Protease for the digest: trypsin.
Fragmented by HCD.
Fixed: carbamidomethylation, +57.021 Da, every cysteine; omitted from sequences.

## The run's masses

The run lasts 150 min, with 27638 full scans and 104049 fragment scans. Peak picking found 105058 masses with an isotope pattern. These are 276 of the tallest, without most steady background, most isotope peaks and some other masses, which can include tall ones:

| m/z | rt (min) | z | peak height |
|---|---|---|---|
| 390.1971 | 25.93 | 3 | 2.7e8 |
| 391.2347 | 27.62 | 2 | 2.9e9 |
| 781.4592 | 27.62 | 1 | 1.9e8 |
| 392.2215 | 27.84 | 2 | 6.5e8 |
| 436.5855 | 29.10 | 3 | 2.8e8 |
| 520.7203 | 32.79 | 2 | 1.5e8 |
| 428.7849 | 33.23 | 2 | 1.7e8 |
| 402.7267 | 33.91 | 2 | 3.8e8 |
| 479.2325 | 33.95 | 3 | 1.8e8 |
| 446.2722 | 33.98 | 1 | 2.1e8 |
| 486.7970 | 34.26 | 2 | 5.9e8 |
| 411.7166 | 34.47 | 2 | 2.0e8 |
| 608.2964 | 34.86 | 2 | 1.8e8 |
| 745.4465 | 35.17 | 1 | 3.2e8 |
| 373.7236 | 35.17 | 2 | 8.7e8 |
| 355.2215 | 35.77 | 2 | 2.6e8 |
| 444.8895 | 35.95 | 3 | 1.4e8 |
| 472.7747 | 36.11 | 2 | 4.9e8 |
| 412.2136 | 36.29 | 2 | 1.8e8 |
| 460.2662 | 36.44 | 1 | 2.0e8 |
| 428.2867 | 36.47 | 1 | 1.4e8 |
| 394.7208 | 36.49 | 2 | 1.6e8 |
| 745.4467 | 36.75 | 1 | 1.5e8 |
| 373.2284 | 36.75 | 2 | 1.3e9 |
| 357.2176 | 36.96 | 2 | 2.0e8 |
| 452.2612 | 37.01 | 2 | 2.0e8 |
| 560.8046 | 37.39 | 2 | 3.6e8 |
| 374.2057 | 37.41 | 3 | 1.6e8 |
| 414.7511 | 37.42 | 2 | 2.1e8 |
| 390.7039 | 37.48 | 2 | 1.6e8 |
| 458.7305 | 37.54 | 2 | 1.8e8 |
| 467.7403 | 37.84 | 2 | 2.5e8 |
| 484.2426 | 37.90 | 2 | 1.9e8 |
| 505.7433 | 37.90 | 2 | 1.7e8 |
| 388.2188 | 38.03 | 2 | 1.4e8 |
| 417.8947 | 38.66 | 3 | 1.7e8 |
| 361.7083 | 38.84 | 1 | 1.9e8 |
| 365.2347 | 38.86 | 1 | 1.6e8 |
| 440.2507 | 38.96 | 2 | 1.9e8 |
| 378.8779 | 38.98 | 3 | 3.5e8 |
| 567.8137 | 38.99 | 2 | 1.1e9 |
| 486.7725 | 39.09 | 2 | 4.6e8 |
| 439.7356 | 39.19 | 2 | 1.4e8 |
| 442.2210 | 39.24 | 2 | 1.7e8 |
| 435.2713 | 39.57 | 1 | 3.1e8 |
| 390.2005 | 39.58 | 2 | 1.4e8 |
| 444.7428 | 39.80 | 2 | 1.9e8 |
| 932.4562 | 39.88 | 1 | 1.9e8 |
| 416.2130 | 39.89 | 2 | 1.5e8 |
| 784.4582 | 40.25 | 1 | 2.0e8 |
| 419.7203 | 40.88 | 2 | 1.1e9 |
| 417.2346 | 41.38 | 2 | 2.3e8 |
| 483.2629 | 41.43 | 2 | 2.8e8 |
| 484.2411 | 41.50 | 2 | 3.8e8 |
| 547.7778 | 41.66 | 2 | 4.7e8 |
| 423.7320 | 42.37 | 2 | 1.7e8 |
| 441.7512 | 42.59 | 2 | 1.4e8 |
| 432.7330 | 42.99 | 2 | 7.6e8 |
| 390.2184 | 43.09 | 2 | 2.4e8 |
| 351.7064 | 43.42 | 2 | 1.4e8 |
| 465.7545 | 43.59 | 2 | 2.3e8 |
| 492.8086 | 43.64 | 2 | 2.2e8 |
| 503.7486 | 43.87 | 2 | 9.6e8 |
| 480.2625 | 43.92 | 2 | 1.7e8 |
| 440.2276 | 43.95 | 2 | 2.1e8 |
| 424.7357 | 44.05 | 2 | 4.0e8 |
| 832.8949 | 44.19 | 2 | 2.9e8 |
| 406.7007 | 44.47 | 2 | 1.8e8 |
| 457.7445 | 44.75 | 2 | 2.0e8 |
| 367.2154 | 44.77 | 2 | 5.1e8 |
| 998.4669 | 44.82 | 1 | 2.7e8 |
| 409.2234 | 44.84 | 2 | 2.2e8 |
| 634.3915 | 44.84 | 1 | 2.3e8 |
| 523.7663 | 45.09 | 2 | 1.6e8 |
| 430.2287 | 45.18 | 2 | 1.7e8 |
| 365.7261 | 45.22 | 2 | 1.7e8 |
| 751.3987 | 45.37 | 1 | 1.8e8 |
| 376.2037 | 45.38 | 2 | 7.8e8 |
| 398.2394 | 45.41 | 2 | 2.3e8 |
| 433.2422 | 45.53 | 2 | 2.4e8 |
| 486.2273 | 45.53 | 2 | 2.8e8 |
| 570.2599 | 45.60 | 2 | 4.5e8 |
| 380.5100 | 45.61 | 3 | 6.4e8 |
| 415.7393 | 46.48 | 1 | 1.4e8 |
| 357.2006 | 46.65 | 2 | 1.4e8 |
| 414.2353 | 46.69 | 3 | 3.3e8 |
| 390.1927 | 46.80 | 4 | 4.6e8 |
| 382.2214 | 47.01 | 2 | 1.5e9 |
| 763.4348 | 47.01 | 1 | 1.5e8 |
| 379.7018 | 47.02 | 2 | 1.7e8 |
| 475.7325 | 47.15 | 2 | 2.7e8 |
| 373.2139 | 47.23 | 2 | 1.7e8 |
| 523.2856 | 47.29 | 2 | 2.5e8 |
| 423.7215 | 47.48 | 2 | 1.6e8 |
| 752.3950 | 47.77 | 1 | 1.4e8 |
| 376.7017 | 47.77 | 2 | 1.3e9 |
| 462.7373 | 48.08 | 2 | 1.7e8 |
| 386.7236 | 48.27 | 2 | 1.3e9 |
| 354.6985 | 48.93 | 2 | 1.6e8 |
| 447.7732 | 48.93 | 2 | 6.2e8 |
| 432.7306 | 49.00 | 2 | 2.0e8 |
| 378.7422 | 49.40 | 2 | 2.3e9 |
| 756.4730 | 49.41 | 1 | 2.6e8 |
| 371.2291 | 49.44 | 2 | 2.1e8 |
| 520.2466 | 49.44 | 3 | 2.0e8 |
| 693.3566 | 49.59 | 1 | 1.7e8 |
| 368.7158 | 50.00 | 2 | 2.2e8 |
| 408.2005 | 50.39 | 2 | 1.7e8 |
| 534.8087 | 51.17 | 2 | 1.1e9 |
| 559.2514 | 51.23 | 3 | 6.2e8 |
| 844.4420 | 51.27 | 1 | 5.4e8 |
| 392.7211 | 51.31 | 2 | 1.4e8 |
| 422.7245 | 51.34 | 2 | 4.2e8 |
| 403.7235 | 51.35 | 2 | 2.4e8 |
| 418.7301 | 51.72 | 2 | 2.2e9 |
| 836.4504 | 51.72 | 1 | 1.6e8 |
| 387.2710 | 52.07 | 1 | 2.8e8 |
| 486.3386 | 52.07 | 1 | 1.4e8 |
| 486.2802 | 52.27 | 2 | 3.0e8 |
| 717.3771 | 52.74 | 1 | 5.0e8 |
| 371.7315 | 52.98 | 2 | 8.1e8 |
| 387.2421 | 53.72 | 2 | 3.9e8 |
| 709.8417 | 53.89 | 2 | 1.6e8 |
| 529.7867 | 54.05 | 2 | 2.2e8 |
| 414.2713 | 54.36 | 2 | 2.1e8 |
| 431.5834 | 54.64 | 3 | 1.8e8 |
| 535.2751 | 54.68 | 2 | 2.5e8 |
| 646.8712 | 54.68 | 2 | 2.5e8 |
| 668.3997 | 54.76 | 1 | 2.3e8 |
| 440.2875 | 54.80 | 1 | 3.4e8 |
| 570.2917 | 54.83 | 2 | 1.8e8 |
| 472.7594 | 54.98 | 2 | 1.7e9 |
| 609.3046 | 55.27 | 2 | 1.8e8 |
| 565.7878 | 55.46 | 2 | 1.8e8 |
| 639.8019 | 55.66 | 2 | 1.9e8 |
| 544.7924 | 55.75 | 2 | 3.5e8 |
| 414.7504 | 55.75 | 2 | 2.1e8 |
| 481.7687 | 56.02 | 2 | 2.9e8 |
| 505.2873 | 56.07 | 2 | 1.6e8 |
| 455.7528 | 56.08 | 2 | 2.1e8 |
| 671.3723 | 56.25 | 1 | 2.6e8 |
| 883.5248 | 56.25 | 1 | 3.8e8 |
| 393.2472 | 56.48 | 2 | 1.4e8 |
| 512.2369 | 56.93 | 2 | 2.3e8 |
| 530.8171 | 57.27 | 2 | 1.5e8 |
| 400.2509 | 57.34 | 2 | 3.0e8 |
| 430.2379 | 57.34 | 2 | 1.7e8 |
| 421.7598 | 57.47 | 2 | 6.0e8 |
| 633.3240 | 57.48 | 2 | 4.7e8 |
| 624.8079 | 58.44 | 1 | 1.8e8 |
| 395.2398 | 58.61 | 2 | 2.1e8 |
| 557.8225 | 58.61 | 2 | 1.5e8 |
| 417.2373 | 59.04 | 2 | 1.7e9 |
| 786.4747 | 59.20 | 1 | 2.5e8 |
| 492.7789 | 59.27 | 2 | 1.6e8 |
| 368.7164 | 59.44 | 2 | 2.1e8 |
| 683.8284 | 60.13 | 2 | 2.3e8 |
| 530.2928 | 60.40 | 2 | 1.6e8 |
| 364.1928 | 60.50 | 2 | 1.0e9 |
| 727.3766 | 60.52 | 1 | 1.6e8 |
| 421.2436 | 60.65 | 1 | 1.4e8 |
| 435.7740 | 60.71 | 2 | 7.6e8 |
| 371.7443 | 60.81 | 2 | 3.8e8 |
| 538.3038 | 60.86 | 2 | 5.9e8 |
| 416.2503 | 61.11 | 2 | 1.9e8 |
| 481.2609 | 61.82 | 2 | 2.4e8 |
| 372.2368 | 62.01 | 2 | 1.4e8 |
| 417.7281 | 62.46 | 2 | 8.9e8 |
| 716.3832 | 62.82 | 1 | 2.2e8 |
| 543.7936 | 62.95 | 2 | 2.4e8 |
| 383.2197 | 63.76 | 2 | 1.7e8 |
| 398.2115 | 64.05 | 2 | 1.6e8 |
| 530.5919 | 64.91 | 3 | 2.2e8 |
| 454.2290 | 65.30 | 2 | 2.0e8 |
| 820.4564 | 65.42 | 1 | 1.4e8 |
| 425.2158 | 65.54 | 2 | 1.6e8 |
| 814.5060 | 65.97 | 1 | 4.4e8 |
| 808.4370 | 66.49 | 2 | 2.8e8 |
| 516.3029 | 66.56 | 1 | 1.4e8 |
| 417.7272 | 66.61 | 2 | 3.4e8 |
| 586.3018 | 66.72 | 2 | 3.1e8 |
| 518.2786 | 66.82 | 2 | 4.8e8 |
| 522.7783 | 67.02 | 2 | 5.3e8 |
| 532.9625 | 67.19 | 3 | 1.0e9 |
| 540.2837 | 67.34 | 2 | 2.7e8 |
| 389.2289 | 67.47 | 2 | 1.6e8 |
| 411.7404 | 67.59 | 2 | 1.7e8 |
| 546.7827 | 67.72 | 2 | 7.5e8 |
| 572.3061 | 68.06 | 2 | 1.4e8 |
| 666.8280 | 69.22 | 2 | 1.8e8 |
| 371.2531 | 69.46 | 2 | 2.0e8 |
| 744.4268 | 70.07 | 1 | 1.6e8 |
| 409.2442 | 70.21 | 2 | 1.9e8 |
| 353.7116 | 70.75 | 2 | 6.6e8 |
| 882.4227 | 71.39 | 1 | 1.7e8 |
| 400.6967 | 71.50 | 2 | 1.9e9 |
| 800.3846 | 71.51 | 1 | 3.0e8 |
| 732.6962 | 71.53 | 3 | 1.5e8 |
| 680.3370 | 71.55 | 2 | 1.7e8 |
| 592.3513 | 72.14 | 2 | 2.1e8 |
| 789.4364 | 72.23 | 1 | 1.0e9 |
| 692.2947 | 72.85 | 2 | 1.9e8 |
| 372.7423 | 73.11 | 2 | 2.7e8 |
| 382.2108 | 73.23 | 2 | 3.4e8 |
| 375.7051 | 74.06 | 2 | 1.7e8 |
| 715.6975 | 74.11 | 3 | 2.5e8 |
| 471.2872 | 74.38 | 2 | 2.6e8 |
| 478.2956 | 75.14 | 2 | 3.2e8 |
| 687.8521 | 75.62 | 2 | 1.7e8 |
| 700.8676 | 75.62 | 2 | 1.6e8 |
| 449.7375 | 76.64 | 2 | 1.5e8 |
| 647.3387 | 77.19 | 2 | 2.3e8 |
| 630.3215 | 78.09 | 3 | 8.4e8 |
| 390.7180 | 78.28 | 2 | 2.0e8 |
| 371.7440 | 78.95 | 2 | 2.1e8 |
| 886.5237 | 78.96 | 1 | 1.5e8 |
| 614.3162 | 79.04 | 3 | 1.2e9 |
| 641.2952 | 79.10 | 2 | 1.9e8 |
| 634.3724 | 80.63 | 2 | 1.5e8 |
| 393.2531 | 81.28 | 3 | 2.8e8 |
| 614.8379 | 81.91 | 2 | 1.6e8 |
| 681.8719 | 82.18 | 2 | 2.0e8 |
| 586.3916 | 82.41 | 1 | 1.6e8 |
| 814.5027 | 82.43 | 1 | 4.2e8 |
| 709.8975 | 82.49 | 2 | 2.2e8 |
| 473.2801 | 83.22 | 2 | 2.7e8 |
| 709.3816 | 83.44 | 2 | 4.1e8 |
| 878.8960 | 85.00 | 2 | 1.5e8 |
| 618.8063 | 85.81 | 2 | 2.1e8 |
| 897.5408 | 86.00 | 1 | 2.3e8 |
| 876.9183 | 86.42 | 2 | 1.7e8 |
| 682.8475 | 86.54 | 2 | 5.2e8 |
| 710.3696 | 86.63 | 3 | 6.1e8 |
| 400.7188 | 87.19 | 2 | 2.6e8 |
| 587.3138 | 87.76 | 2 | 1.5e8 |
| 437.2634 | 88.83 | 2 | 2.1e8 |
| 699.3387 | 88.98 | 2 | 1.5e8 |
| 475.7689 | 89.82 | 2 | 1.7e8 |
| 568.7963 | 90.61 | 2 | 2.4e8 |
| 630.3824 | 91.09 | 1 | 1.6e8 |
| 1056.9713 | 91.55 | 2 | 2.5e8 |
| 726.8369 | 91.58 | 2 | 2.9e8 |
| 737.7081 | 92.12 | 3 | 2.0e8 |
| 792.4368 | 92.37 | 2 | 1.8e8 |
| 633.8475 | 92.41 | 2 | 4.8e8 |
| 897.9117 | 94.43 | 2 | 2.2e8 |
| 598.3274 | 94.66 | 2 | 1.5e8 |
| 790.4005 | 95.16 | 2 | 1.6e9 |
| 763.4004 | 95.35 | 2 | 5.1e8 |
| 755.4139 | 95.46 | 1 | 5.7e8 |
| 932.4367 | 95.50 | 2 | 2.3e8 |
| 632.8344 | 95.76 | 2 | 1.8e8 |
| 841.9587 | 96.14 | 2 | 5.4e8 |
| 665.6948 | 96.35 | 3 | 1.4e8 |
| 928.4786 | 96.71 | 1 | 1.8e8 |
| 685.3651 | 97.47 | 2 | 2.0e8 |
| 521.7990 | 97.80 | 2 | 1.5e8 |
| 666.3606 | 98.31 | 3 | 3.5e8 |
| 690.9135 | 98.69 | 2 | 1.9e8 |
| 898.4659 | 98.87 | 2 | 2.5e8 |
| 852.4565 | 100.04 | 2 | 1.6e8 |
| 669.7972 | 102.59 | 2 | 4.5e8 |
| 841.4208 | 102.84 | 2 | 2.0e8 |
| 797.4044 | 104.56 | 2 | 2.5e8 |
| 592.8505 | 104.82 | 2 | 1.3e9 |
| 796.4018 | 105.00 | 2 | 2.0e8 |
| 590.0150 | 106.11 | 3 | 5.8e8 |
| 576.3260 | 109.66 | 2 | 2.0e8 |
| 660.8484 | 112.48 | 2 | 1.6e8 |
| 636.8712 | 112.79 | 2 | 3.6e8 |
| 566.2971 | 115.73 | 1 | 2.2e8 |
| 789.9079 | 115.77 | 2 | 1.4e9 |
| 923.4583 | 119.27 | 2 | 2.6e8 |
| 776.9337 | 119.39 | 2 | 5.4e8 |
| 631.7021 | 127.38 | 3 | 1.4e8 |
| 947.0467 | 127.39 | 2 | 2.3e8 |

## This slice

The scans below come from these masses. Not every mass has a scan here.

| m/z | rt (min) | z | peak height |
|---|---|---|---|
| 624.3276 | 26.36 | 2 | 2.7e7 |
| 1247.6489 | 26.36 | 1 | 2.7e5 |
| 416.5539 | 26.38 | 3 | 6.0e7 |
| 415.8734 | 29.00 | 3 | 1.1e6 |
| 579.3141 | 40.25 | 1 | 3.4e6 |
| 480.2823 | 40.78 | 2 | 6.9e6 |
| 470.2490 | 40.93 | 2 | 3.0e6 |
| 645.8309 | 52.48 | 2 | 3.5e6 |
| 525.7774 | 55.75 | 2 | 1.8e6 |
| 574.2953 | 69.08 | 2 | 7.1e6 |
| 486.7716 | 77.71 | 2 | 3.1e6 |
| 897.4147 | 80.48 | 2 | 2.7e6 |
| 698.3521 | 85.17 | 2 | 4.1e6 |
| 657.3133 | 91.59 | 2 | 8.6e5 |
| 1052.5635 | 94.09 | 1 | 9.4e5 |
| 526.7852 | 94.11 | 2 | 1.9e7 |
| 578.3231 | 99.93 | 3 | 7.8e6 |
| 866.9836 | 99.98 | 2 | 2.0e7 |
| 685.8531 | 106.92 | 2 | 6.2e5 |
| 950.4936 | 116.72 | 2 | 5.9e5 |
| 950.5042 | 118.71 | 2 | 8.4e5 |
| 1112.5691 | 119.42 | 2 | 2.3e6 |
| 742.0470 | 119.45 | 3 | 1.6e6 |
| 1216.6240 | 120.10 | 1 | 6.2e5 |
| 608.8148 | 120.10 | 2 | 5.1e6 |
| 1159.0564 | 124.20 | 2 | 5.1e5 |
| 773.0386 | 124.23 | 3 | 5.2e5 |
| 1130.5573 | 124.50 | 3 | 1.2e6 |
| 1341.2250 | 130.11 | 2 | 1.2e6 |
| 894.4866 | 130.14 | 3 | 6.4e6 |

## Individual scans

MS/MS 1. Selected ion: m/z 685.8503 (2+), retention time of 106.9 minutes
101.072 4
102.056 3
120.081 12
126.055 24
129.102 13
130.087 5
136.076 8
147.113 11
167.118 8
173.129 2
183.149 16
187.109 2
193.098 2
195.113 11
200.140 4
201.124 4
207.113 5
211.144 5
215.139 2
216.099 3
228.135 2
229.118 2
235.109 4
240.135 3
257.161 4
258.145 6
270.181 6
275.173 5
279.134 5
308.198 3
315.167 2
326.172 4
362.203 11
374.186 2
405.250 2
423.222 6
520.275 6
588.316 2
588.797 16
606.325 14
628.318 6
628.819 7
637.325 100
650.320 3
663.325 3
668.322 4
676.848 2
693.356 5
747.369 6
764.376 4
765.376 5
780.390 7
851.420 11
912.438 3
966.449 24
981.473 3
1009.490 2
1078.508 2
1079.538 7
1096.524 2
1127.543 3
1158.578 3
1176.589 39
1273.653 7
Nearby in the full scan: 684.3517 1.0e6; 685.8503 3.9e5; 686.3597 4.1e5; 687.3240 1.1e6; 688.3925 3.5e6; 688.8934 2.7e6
Suggested sequence: PPPIDASSPFSQK
Probability correct: 99%
Ion assignments:
147.11 → y1
275.17 → y2
362.20 → y3
606.33 → y5
693.36 → y6
780.39 → y7
851.42 → y8
966.45 → y9
1079.54 → y10
1176.59 → y11
588.80 → y11++
1273.65 → y12
637.33 → y12++
195.11 → b2
405.25 → b4
520.28 → b5
765.38 → b8
1009.49 → b10
1096.52 → b11
129.10 → y1-H2O
130.09 → y1-NH3
257.16 → y2-H2O
258.15 → y2-NH3
588.32 → y5-H2O
1158.58 → y11-H2O
628.32 → y12-H2O++
628.82 → y12-NH3++
747.37 → b8-H2O
1078.51 → b11-H2O
167.12 → a2
676.85 → p-H2O++
183.15 → internal PI-CO
201.12 → internal ID-CO
207.11 → internal FS-CO
211.14 → internal PI
216.10 → internal SQ
229.12 → internal ID
235.11 → internal FS
308.20 → internal PPI
326.17 → internal PID
423.22 → internal PPID
101.07 → Q immonium
120.08 → F immonium

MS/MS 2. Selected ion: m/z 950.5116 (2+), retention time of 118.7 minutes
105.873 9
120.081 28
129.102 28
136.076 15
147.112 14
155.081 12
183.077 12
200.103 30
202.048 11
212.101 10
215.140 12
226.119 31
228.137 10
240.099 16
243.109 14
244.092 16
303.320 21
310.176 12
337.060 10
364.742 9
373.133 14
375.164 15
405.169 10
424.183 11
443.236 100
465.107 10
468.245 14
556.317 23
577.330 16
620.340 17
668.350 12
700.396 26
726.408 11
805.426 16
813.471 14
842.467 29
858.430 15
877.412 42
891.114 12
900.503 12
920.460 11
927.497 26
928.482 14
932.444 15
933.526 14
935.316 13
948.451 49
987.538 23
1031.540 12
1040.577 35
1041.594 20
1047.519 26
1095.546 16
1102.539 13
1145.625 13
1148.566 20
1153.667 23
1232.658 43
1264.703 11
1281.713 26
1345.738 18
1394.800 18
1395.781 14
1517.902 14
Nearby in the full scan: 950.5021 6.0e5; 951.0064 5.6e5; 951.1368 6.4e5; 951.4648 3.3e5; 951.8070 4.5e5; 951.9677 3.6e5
Suggested sequence: ESPQLISNIIHSLYASK
Probability correct: 99%
Ion assignments:
147.11 → y1
468.25 → y4
805.43 → y7
1145.63 → y10
1345.74 → y12
842.47 → y15++
668.35 → b6
1232.66 → b11
129.10 → y1-H2O
900.50 → y8-H2O
424.18 → b4-H2O
136.08 → Y immonium

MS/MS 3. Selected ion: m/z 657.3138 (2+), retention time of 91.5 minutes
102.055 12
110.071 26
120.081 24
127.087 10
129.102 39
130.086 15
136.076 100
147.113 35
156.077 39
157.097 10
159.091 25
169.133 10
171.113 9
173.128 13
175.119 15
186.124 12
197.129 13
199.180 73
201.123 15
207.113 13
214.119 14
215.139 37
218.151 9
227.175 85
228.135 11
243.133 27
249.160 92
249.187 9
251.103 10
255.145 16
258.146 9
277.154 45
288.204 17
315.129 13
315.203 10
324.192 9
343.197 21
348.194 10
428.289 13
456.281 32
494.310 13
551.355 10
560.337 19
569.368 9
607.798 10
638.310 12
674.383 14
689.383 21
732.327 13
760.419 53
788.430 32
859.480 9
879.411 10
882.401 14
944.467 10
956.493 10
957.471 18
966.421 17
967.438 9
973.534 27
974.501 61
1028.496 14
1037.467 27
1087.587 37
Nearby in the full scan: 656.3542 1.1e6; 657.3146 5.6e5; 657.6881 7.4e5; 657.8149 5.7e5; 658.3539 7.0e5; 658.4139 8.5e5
Suggested sequence: IYASFNDTFVH
Probability correct: 99%
Ion assignments:
156.08 → y1
255.15 → y2
732.33 → y6
879.41 → y7
966.42 → y8
1037.47 → y9
277.15 → b2
348.19 → b3
249.16 → a2
110.07 → H immonium
120.08 → F immonium
136.08 → Y immonium

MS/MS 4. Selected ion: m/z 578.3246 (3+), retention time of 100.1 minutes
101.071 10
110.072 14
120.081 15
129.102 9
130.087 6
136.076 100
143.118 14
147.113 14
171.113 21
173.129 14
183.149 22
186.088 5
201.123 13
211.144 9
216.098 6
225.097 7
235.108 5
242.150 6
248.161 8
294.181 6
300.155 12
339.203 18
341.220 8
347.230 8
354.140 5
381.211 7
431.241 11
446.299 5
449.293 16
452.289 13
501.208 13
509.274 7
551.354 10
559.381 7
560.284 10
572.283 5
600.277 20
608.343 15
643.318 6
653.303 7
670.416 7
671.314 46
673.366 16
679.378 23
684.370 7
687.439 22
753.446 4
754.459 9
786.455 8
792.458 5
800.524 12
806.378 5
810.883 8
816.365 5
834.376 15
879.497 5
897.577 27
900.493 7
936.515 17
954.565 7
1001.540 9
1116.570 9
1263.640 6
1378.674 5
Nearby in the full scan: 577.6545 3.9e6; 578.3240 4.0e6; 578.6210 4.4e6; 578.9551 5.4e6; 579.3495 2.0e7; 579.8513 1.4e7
Suggested sequence: VAISGAAGGLGSLAVQYAK
Probability correct: 99%
Ion assignments:
147.11 → y1
381.21 → y3
509.27 → y4
608.34 → y5
679.38 → y6
792.46 → y7
879.50 → y8
936.52 → y9
171.11 → b2
684.37 → b9
129.10 → y1-H2O
130.09 → y1-NH3
201.12 → y2-NH3
431.24 → y8-H2O++
673.37 → y15-NH3++
143.12 → a2
186.09 → internal AGG
216.10 → internal SGA
101.07 → Q immonium
136.08 → Y immonium

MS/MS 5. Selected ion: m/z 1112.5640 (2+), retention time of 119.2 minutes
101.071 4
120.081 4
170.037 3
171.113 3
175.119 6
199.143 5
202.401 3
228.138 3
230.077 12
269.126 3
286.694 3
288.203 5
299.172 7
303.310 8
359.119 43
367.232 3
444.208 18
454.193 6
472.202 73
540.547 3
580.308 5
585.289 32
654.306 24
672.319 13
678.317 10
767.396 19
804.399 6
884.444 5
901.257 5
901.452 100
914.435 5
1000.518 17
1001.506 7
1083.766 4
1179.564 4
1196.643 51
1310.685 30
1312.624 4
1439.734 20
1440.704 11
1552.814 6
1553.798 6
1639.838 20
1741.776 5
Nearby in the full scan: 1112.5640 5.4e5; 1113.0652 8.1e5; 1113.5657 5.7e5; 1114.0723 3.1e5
Suggested sequence: (+42.01)-SDNLLSLENPVVPSHYELR
Probability correct: 99%
Ion assignments:
175.12 → y1
288.20 → y2
580.31 → y4
804.40 → y6
901.45 → y7
1000.52 → y8
1196.64 → y10
1310.69 → y11
1439.73 → y12
1552.81 → y13
1639.84 → y14
359.12 → b3
472.20 → b4
585.29 → b5
672.32 → b6
454.19 → b4-H2O
654.31 → b6-H2O
767.40 → b7-H2O
444.21 → a4
199.14 → internal VV
230.08 → internal DN

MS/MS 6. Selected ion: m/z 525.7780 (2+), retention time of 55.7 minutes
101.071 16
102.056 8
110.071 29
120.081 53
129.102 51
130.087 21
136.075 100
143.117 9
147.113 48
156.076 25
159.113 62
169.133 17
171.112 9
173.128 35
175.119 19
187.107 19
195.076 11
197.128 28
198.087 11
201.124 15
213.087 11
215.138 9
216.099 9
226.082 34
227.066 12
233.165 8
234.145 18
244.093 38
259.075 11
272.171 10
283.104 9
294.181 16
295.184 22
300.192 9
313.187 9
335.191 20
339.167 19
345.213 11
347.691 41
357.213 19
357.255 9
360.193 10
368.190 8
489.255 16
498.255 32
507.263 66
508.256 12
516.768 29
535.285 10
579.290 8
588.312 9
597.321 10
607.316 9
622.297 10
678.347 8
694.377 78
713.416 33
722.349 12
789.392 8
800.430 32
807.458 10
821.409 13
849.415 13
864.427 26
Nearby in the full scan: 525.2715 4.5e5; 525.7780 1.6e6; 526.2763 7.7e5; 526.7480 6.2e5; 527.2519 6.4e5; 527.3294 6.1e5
Suggested sequence: QDIPVYTSK
Probability correct: 99%
Ion assignments:
147.11 → y1
234.15 → y2
335.19 → y3
498.26 → y4
597.32 → y5
694.38 → y6
347.69 → y6++
807.46 → y7
244.09 → b2
129.10 → y1-H2O
130.09 → y1-NH3
226.08 → b2-H2O
227.07 → b2-NH3
339.17 → b3-H2O
535.29 → b5-H2O
101.07 → a1
216.10 → a2
516.77 → p-H2O++
360.19 → internal PVY
136.08 → Y immonium

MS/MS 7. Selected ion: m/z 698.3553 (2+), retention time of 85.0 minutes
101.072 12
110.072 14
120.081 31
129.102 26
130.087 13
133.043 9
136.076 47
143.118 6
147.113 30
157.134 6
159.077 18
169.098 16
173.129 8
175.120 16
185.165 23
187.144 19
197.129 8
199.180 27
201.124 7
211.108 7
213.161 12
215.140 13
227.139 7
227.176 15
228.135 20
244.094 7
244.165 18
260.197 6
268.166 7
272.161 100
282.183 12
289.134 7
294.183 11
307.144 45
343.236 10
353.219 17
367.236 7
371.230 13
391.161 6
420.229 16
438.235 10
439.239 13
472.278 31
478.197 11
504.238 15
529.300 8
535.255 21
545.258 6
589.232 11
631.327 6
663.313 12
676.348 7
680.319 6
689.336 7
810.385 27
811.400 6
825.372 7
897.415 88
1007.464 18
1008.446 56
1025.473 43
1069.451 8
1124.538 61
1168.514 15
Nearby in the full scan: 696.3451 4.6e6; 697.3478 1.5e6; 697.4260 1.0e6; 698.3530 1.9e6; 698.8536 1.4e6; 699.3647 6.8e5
Suggested sequence: TGIVQSFQDICK
Probability correct: 99%
Ion assignments:
147.11 → y1
307.14 → y2
420.23 → y3
535.26 → y4
663.31 → y5
810.39 → y6
897.42 → y7
1025.47 → y8
1124.54 → y9
159.08 → b2
272.16 → b3
371.23 → b4
129.10 → y1-H2O
130.09 → y1-NH3
289.13 → y2-H2O
1007.46 → y8-H2O
1008.45 → y8-NH3
504.24 → y8-H2O++
353.22 → b4-H2O
244.17 → a3
343.24 → a4
185.17 → internal IV-CO
213.16 → internal IV
228.14 → internal VQ
244.09 → internal QD
391.16 → internal FQD
478.20 → internal SFQD
101.07 → Q immonium
120.08 → F immonium
133.04 → C(cam) immonium

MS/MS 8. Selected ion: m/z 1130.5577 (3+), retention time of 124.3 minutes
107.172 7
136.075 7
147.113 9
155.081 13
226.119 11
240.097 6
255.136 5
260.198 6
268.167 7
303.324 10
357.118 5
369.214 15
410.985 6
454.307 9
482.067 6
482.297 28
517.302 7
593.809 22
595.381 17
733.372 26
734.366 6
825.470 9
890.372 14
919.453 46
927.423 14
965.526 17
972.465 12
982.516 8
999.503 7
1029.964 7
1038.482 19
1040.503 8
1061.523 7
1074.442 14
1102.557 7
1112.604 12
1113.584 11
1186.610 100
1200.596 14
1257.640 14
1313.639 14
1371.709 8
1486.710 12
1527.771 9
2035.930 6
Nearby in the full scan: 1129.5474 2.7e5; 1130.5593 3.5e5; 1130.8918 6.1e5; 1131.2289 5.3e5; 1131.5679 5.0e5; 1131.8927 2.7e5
Suggested sequence: PGTLIITEGTFPSPQSGGYDNAPGIWSEEQIK
Probability correct: 90%
Ion assignments:
147.11 → y1
260.20 → y2
517.30 → y4
733.37 → y6
919.45 → y7
1186.61 → y10
593.81 → y10++
1257.64 → y11
1486.71 → y13
1038.48 → y19++
155.08 → b2
369.21 → b4
482.30 → b5
595.38 → b6
825.47 → b8
1029.96 → y19-NH3++
965.53 → b10-H2O
1112.60 → b11-H2O
226.12 → internal PQ
268.17 → internal PGI
136.08 → Y immonium

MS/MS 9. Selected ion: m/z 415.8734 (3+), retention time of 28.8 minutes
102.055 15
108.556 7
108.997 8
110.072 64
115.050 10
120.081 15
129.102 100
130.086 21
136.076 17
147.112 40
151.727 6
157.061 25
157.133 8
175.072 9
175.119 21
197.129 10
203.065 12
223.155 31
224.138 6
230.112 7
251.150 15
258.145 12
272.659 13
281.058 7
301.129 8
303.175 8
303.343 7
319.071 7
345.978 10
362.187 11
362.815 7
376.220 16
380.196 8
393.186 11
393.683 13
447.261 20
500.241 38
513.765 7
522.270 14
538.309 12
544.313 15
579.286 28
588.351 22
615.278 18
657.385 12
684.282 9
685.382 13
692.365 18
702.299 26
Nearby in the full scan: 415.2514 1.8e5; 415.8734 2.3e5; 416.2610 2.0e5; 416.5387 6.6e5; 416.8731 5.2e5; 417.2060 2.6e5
Suggested sequence: SDLRDDPATQK
Probability correct: 99%
Ion assignments:
147.11 → y1
376.22 → y3
447.26 → y4
544.31 → y5
272.66 → y5++
522.27 → y9++
203.07 → b2
702.30 → b6
129.10 → y1-H2O
130.09 → y1-NH3
258.15 → y2-NH3
513.77 → y9-NH3++
684.28 → b6-H2O
175.07 → a2

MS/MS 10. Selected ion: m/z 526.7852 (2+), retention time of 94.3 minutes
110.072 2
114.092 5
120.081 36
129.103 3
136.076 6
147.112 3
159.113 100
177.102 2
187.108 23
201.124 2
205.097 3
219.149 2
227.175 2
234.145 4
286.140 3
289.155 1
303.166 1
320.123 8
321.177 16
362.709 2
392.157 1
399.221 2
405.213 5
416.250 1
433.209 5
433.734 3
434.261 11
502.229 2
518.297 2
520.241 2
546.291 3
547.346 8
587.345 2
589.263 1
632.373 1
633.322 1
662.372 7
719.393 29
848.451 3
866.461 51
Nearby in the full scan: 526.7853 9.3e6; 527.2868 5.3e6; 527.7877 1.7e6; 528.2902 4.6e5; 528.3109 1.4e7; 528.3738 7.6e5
Suggested sequence: SVFGDILSSK
Probability correct: 99%
Ion assignments:
147.11 → y1
234.15 → y2
321.18 → y3
434.26 → y4
547.35 → y5
662.37 → y6
719.39 → y7
866.46 → y8
433.73 → y8++
187.11 → b2
129.10 → y1-H2O
303.17 → y3-H2O
416.25 → y4-H2O
848.45 → y8-H2O
159.11 → a2
177.10 → internal FG-CO
201.12 → internal LS
205.10 → internal FG
227.18 → internal IL
286.14 → internal GDI
320.12 → internal FGD
399.22 → internal GDIL
433.21 → internal FGDI
120.08 → F immonium

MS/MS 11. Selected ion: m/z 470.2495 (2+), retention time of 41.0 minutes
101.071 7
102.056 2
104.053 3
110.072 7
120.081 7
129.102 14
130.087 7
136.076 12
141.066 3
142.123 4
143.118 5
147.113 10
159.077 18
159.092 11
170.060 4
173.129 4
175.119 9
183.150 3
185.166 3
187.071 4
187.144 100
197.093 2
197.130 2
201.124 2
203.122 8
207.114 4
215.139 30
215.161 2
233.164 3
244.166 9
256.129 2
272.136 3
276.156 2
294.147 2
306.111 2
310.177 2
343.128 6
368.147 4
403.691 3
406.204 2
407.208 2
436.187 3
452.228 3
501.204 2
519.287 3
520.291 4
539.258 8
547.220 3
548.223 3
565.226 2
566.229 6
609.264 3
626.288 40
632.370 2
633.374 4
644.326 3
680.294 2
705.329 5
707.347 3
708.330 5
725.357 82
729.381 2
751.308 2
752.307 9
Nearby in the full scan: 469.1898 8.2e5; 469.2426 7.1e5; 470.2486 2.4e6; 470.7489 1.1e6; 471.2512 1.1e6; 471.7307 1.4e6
Suggested sequence: TIVSSYNR
Probability correct: 99%
Ion assignments:
175.12 → y1
452.23 → y3
539.26 → y4
626.29 → y5
725.36 → y6
215.14 → b2
272.14 → y2-NH3
609.26 → y5-NH3
707.35 → y6-H2O
708.33 → y6-NH3
197.13 → b2-H2O
187.14 → a2
136.08 → Y immonium

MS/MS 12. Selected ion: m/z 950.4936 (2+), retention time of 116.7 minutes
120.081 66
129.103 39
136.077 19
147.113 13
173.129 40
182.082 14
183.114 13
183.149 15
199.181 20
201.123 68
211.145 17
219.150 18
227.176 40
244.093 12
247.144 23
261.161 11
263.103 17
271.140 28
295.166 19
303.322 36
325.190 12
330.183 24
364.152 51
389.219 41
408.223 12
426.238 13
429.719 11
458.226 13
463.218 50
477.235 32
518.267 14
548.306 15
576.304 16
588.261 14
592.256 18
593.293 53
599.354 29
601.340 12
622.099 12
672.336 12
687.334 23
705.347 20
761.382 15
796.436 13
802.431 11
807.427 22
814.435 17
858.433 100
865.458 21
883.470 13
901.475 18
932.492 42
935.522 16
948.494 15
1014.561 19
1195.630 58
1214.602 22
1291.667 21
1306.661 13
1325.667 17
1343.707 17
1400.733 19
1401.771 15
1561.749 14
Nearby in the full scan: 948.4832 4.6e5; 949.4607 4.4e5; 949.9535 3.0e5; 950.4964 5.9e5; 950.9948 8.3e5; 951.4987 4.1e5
Suggested sequence: VTFDIEPYKPINTSLY
Probability correct: 99%
Ion assignments:
182.08 → y1
295.17 → y2
807.43 → y7
935.52 → y8
1195.63 → y10
201.12 → b2
463.22 → b4
576.30 → b5
705.35 → b6
1306.66 → y11-H2O
183.11 → b2-H2O
330.18 → b3-H2O
687.33 → b6-H2O
173.13 → a2
548.31 → a5
325.19 → internal PIN
364.15 → internal TFD
389.22 → internal PYK
426.24 → internal PINT
477.24 → internal TFDI
599.35 → internal PYKPI
120.08 → F immonium
136.08 → Y immonium

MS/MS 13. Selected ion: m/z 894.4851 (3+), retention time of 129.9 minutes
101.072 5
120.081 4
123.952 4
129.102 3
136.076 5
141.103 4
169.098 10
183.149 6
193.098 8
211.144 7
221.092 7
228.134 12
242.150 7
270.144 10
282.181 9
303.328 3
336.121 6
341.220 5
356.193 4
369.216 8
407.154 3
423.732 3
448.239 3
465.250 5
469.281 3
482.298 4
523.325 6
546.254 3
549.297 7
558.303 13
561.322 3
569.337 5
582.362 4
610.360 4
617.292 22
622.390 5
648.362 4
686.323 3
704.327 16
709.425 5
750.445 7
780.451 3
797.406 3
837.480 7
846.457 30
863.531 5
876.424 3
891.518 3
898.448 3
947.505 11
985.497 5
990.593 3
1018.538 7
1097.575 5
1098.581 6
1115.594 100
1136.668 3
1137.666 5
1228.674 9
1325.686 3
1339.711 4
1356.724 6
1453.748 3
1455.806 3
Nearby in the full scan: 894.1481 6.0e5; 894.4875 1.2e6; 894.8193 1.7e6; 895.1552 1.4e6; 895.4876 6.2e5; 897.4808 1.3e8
Suggested sequence: GYDPLASPALLQVQIPATPTSLETAK
Probability correct: 99%
Ion assignments:
448.24 → y4
561.32 → y5
648.36 → y6
846.46 → y8
423.73 → y8++
947.51 → y9
1018.54 → y10
1115.59 → y11
558.30 → y11++
1228.67 → y12
1356.72 → y13
1455.81 → y14
221.09 → b2
336.12 → b3
546.25 → b5
617.29 → b6
704.33 → b7
985.50 → b10
1098.58 → b11
1453.75 → b14
129.10 → y1-H2O
465.25 → y9-H2O++
1097.58 → y11-H2O
549.30 → y11-H2O++
1339.71 → y13-NH3
686.32 → b7-H2O
193.10 → a2
141.10 → internal PA-CO
169.10 → internal PA
183.15 → internal PL-CO
211.14 → internal PL
228.13 → internal QV
242.15 → internal LQ
270.14 → internal PAT
282.18 → internal PLA
341.22 → internal LQV
356.19 → internal QVQ
369.22 → internal PLAS
523.33 → internal PALLQ
622.39 → internal PALLQV
101.07 → Q immonium
136.08 → Y immonium

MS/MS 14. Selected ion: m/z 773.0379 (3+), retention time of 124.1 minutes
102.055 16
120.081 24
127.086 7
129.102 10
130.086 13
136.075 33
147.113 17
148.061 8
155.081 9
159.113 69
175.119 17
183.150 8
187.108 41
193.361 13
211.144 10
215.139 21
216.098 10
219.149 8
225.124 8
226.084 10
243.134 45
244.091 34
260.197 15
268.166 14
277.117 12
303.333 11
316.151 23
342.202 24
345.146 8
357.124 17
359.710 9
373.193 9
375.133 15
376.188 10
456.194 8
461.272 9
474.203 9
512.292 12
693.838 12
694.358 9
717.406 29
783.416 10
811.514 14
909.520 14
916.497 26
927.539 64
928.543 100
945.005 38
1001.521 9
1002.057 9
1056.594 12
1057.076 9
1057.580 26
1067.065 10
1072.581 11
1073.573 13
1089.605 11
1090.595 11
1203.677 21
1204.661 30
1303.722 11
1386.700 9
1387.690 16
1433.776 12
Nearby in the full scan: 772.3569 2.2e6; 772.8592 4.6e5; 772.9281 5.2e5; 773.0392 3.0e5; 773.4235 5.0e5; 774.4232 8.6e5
Suggested sequence: ENMVITNEPGCYFNQFLIK
Probability correct: 90%
Ion assignments:
147.11 → y1
260.20 → y2
909.52 → y7
1072.58 → y8
1386.70 → y11
244.09 → b2
375.13 → b3
474.20 → b4
129.10 → y1-H2O
130.09 → y1-NH3
226.08 → b2-H2O
357.12 → b3-H2O
456.19 → b4-H2O
102.06 → a1
216.10 → a2
120.08 → F immonium
136.08 → Y immonium

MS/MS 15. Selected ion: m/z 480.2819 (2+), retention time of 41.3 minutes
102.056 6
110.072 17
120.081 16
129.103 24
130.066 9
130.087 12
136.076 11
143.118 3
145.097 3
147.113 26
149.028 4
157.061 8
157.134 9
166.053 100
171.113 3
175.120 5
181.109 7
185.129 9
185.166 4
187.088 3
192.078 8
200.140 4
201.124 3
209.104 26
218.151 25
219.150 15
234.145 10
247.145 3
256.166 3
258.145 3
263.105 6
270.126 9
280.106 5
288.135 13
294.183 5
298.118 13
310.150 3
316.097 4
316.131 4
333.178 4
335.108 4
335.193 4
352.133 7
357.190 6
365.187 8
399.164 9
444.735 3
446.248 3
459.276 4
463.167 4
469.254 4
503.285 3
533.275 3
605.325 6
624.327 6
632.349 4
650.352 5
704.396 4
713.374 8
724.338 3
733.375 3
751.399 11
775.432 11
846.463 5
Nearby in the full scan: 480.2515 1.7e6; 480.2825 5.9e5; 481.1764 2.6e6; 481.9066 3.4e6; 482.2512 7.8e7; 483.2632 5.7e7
Suggested sequence: IAAVNGVTSK
Probability correct: 99%
Ion assignments:
147.11 → y1
234.15 → y2
335.19 → y3
605.33 → y6
704.40 → y7
775.43 → y8
846.46 → y9
185.13 → b2
256.17 → b3
129.10 → y1-H2O
130.09 → y1-NH3
157.13 → a2

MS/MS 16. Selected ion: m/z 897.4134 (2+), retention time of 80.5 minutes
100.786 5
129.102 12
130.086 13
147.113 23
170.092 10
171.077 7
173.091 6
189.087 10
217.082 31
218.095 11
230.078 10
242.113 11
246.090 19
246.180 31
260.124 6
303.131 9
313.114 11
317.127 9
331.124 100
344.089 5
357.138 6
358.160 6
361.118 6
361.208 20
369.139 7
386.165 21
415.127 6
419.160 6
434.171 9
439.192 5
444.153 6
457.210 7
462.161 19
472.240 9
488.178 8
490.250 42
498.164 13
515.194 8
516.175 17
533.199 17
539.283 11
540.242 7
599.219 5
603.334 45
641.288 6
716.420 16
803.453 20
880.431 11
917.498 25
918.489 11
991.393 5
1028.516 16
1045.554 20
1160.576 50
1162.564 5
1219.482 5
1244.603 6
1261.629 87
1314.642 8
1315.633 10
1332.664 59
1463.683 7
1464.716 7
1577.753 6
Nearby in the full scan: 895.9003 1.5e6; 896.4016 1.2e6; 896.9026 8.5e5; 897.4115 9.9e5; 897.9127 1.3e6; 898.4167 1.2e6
Suggested sequence: TDNMATDQNSIIEDVK
Probability correct: 99%
Ion assignments:
147.11 → y1
246.18 → y2
361.21 → y3
490.25 → y4
603.33 → y5
716.42 → y6
803.45 → y7
917.50 → y8
1045.55 → y9
1160.58 → y10
1261.63 → y11
1332.66 → y12
1463.68 → y13
1577.75 → y14
217.08 → b2
331.12 → b3
462.16 → b4
533.20 → b5
991.39 → b9
129.10 → y1-H2O
130.09 → y1-NH3
472.24 → y4-H2O
1028.52 → y9-NH3
1244.60 → y11-NH3
1314.64 → y12-H2O
1315.63 → y12-NH3
313.11 → b3-H2O
444.15 → b4-H2O
515.19 → b5-H2O
516.18 → b5-NH3
189.09 → a2
303.13 → a3
434.17 → a4
173.09 → internal AT
218.10 → internal NM-CO
230.08 → internal DN
246.09 → internal NM
317.13 → internal NMA
358.16 → internal IED
361.12 → internal DNM
419.16 → internal MATD

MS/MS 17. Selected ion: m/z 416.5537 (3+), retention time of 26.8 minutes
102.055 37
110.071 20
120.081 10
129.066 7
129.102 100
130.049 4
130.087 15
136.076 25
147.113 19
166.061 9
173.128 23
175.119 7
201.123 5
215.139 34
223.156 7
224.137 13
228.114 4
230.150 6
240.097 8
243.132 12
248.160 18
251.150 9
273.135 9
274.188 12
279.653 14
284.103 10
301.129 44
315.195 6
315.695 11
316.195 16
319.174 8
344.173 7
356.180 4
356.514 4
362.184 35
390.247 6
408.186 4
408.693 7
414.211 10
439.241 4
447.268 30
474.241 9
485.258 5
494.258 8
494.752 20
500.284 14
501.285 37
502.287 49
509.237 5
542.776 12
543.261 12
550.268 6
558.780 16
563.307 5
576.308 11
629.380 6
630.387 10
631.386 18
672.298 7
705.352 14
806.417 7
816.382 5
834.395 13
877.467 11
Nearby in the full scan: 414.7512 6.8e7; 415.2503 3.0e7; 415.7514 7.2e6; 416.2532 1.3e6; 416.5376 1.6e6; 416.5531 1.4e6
Suggested sequence: LEQADKDTVTK
Probability correct: 99%
Ion assignments:
147.11 → y1
248.16 → y2
563.31 → y5
806.42 → y7
877.47 → y8
439.24 → y8++
243.13 → b2
129.10 → y1-H2O
130.09 → y1-NH3
230.15 → y2-H2O
494.26 → y9-H2O++
494.75 → y9-NH3++
558.78 → y10-H2O++
215.14 → a2
102.06 → E immonium
Probable co-eluting peptide: YHIEEEGSRK [z=3] - b2 301.13, y3 390.25, b3 414.21, y4 447.27, y5 576.31, b5 672.30, y6 705.35, y7 834.40

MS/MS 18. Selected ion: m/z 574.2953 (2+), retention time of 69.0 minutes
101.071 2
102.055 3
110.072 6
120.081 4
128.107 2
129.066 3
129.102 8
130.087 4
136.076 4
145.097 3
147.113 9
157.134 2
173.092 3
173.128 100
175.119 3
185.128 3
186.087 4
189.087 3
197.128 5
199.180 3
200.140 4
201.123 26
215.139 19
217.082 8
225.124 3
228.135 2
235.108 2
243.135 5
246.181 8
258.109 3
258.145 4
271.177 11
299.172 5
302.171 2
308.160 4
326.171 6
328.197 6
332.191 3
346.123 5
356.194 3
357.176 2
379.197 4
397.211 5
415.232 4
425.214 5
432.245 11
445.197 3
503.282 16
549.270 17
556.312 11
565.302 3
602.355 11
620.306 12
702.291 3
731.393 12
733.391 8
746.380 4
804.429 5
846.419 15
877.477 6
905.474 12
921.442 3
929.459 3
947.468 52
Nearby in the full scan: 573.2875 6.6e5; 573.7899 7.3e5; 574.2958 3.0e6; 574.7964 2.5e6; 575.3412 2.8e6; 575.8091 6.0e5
Suggested sequence: SITDEVAGEVK
Probability correct: 99%
Ion assignments:
147.11 → y1
246.18 → y2
432.25 → y4
503.28 → y5
602.36 → y6
731.39 → y7
846.42 → y8
947.47 → y9
201.12 → b2
302.17 → b3
129.10 → y1-H2O
130.09 → y1-NH3
929.46 → y9-H2O
173.13 → a2
101.07 → internal AG-CO
129.07 → internal AG
189.09 → internal TD-CO
197.13 → internal IT-H2O
215.14 → internal IT
217.08 → internal TD
228.14 → internal VAG
258.11 → internal AGE
346.12 → internal TDE
357.18 → internal EVAG
102.06 → E immonium

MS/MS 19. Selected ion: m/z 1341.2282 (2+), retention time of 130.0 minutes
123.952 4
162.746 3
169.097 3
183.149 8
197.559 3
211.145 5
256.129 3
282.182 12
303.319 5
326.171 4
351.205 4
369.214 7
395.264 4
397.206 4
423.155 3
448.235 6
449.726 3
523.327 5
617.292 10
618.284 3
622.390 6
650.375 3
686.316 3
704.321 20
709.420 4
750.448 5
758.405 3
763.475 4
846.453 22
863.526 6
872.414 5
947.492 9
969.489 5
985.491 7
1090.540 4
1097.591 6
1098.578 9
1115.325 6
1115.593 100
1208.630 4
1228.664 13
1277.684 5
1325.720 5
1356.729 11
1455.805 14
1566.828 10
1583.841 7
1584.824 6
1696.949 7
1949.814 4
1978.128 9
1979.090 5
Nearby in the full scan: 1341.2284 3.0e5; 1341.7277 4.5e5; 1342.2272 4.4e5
The same neutral mass as scan 13, at another charge and at about the same time. Shared peaks include that scan's b11, y4, y8, y9, y11, y12, y13 and y14.
Suggested sequence: GYDPLASPALLQVQIPATPTSLETAK
Probability correct: 90%
Ion assignments:
448.24 → y4
846.45 → y8
947.49 → y9
1115.59 → y11
1228.66 → y12
1356.73 → y13
1455.81 → y14
1583.84 → y15
1696.95 → y16
1978.13 → y19
617.29 → b6
704.32 → b7
872.41 → b9
985.49 → b10
1098.58 → b11
1325.72 → b13
1566.83 → b15
1097.59 → y11-H2O
686.32 → b7-H2O
1208.63 → b12-H2O
169.10 → internal PA
183.15 → internal PL-CO
211.15 → internal PL
256.13 → internal ASP
282.18 → internal PLA
326.17 → internal DPL
369.21 → internal PLAS
395.26 → internal PALL
397.21 → internal DPLA
622.39 → internal PALLQV

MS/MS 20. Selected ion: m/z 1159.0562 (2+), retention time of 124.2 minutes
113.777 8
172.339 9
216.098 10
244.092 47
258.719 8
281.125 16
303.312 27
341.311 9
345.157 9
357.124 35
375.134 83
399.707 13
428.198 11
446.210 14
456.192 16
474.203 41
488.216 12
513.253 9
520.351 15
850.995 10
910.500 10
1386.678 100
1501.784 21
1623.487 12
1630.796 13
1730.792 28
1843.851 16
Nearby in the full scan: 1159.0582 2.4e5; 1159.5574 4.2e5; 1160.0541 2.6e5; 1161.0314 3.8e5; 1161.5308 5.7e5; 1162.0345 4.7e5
Same neutral mass as scan 14, at another charge and at about the same time. The peaks in common include that scan's b2, b3, b4 and y11.
Suggested sequence: ENMVITNEPGCYFNQFLIK
Probability correct: 90%
Ion assignments:
520.35 → y4
1386.68 → y11
1730.79 → y14
244.09 → b2
375.13 → b3
474.20 → b4
357.12 → b3-H2O
456.19 → b4-H2O
216.10 → a2
446.21 → a4
345.16 → internal NMV

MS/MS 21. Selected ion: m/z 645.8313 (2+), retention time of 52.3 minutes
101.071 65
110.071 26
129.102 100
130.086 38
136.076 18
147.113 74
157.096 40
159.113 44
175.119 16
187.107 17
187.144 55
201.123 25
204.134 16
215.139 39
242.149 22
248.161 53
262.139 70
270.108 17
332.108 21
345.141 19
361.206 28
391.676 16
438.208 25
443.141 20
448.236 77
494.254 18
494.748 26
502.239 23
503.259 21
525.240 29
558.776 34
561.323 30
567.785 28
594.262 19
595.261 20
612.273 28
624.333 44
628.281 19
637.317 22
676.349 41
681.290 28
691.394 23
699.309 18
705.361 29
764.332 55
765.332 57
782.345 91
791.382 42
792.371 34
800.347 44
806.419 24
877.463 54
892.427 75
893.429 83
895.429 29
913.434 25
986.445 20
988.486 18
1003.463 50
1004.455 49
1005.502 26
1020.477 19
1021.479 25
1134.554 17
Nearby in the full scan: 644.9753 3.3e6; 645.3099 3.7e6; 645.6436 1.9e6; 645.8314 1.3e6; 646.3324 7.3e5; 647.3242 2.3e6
Against scan 17, the neutral mass is about 43.01 Da heavier. The peaks in common include that scan's y1, y2, y7 and y8.
Suggested sequence: (+43.01)-LEQADKDTVTK
Probability correct: 90%
Ion assignments:
147.11 → y1
248.16 → y2
691.39 → y6
806.42 → y7
877.46 → y8
1005.50 → y9
503.26 → y9++
1134.55 → y10
567.79 → y10++
157.10 → b1
130.09 → y1-NH3
988.49 → y9-NH3
494.25 → y9-H2O++
494.75 → y9-NH3++
558.78 → y10-H2O++
129.10 → a1
637.32 → p-NH3++
101.07 → Q immonium

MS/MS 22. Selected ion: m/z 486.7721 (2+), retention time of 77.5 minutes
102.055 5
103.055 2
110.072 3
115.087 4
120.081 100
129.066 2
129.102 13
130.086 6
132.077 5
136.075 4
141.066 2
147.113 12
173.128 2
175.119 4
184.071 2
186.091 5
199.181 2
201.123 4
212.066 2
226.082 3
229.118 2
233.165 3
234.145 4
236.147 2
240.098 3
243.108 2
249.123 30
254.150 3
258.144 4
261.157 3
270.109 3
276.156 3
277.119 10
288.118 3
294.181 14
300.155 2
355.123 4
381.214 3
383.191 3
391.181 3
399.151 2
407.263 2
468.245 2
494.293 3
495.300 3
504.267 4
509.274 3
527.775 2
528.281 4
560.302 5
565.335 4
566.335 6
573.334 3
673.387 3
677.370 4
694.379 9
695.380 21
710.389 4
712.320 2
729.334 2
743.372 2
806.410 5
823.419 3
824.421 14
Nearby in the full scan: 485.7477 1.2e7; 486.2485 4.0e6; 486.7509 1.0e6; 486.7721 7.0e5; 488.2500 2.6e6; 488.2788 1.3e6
Suggested sequence: ADLIDLANK
Probability correct: 90%
Ion assignments:
147.11 → y1
261.16 → y2
560.30 → y5
673.39 → y6
300.16 → b3
129.10 → y1-H2O
130.09 → y1-NH3
694.38 → b7-H2O

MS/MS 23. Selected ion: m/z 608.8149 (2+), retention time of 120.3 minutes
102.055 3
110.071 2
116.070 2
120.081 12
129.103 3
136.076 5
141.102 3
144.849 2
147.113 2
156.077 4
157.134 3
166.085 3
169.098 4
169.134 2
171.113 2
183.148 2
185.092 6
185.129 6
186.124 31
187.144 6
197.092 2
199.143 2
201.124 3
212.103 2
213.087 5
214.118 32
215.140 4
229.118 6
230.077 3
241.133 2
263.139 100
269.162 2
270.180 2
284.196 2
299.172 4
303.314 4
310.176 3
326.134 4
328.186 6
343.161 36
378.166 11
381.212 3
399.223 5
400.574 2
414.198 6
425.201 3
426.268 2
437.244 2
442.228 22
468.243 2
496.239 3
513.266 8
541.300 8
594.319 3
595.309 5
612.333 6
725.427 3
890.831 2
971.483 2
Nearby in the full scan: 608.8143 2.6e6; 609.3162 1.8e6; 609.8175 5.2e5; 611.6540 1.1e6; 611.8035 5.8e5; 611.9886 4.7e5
Suggested sequence: NVEVVALNDPF
Probability correct: 99%
Ion assignments:
166.09 → y1
263.14 → y2
378.17 → y3
214.12 → b2
343.16 → b3
442.23 → b4
541.30 → b5
612.33 → b6
725.43 → b7
197.09 → b2-NH3
326.13 → b3-NH3
425.20 → b4-NH3
594.32 → b6-H2O
595.31 → b6-NH3
186.12 → a2
157.13 → internal AL-CO
171.11 → internal VA
185.09 → internal DP-CO
185.13 → internal AL
199.14 → internal VV
201.12 → internal VE-CO
213.09 → internal DP
229.12 → internal VE
230.08 → internal ND
270.18 → internal VVA
284.20 → internal VAL
299.17 → internal ALN
310.18 → internal VEV-H2O
328.19 → internal VEV
399.22 → internal EVVA
414.20 → internal ALND
102.06 → E immonium
120.08 → F immonium

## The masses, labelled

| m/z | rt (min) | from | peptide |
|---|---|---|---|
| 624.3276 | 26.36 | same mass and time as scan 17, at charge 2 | LEQADKDTVTK |
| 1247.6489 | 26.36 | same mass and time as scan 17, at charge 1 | LEQADKDTVTK |
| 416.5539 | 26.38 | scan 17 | LEQADKDTVTK |
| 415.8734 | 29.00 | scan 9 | SDLRDDPATQK |
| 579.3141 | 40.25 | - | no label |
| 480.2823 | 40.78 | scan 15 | IAAVNGVTSK |
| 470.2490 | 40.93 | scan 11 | TIVSSYNR |
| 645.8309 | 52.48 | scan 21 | (+43.01)-LEQADKDTVTK |
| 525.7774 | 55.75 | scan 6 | QDIPVYTSK |
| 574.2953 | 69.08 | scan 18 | SITDEVAGEVK |
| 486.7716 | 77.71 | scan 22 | ADLIDLANK |
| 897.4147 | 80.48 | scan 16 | TDNMATDQNSIIEDVK |
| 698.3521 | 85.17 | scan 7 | TGIVQSFQDICK |
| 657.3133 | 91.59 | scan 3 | IYASFNDTFVH |
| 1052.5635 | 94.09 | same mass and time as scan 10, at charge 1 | SVFGDILSSK |
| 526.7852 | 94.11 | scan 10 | SVFGDILSSK |
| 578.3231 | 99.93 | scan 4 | VAISGAAGGLGSLAVQYAK |
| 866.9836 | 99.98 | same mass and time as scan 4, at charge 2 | VAISGAAGGLGSLAVQYAK |
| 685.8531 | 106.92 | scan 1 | PPPIDASSPFSQK |
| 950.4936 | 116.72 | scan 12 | VTFDIEPYKPINTSLY |
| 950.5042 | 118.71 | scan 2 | ESPQLISNIIHSLYASK |
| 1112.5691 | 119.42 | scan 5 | (+42.01)-SDNLLSLENPVVPSHYELR |
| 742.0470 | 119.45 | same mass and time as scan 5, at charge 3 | (+42.01)-SDNLLSLENPVVPSHYELR |
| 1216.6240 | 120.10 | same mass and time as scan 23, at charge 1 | NVEVVALNDPF |
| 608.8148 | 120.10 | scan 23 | NVEVVALNDPF |
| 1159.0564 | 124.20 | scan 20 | ENMVITNEPGCYFNQFLIK |
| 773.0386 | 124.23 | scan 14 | ENMVITNEPGCYFNQFLIK |
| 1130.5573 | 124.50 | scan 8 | PGTLIITEGTFPSPQSGGYDNAPGIWSEEQIK |
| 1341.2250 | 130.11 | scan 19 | GYDPLASPALLQVQIPATPTSLETAK |
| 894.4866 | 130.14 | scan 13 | GYDPLASPALLQVQIPATPTSLETAK |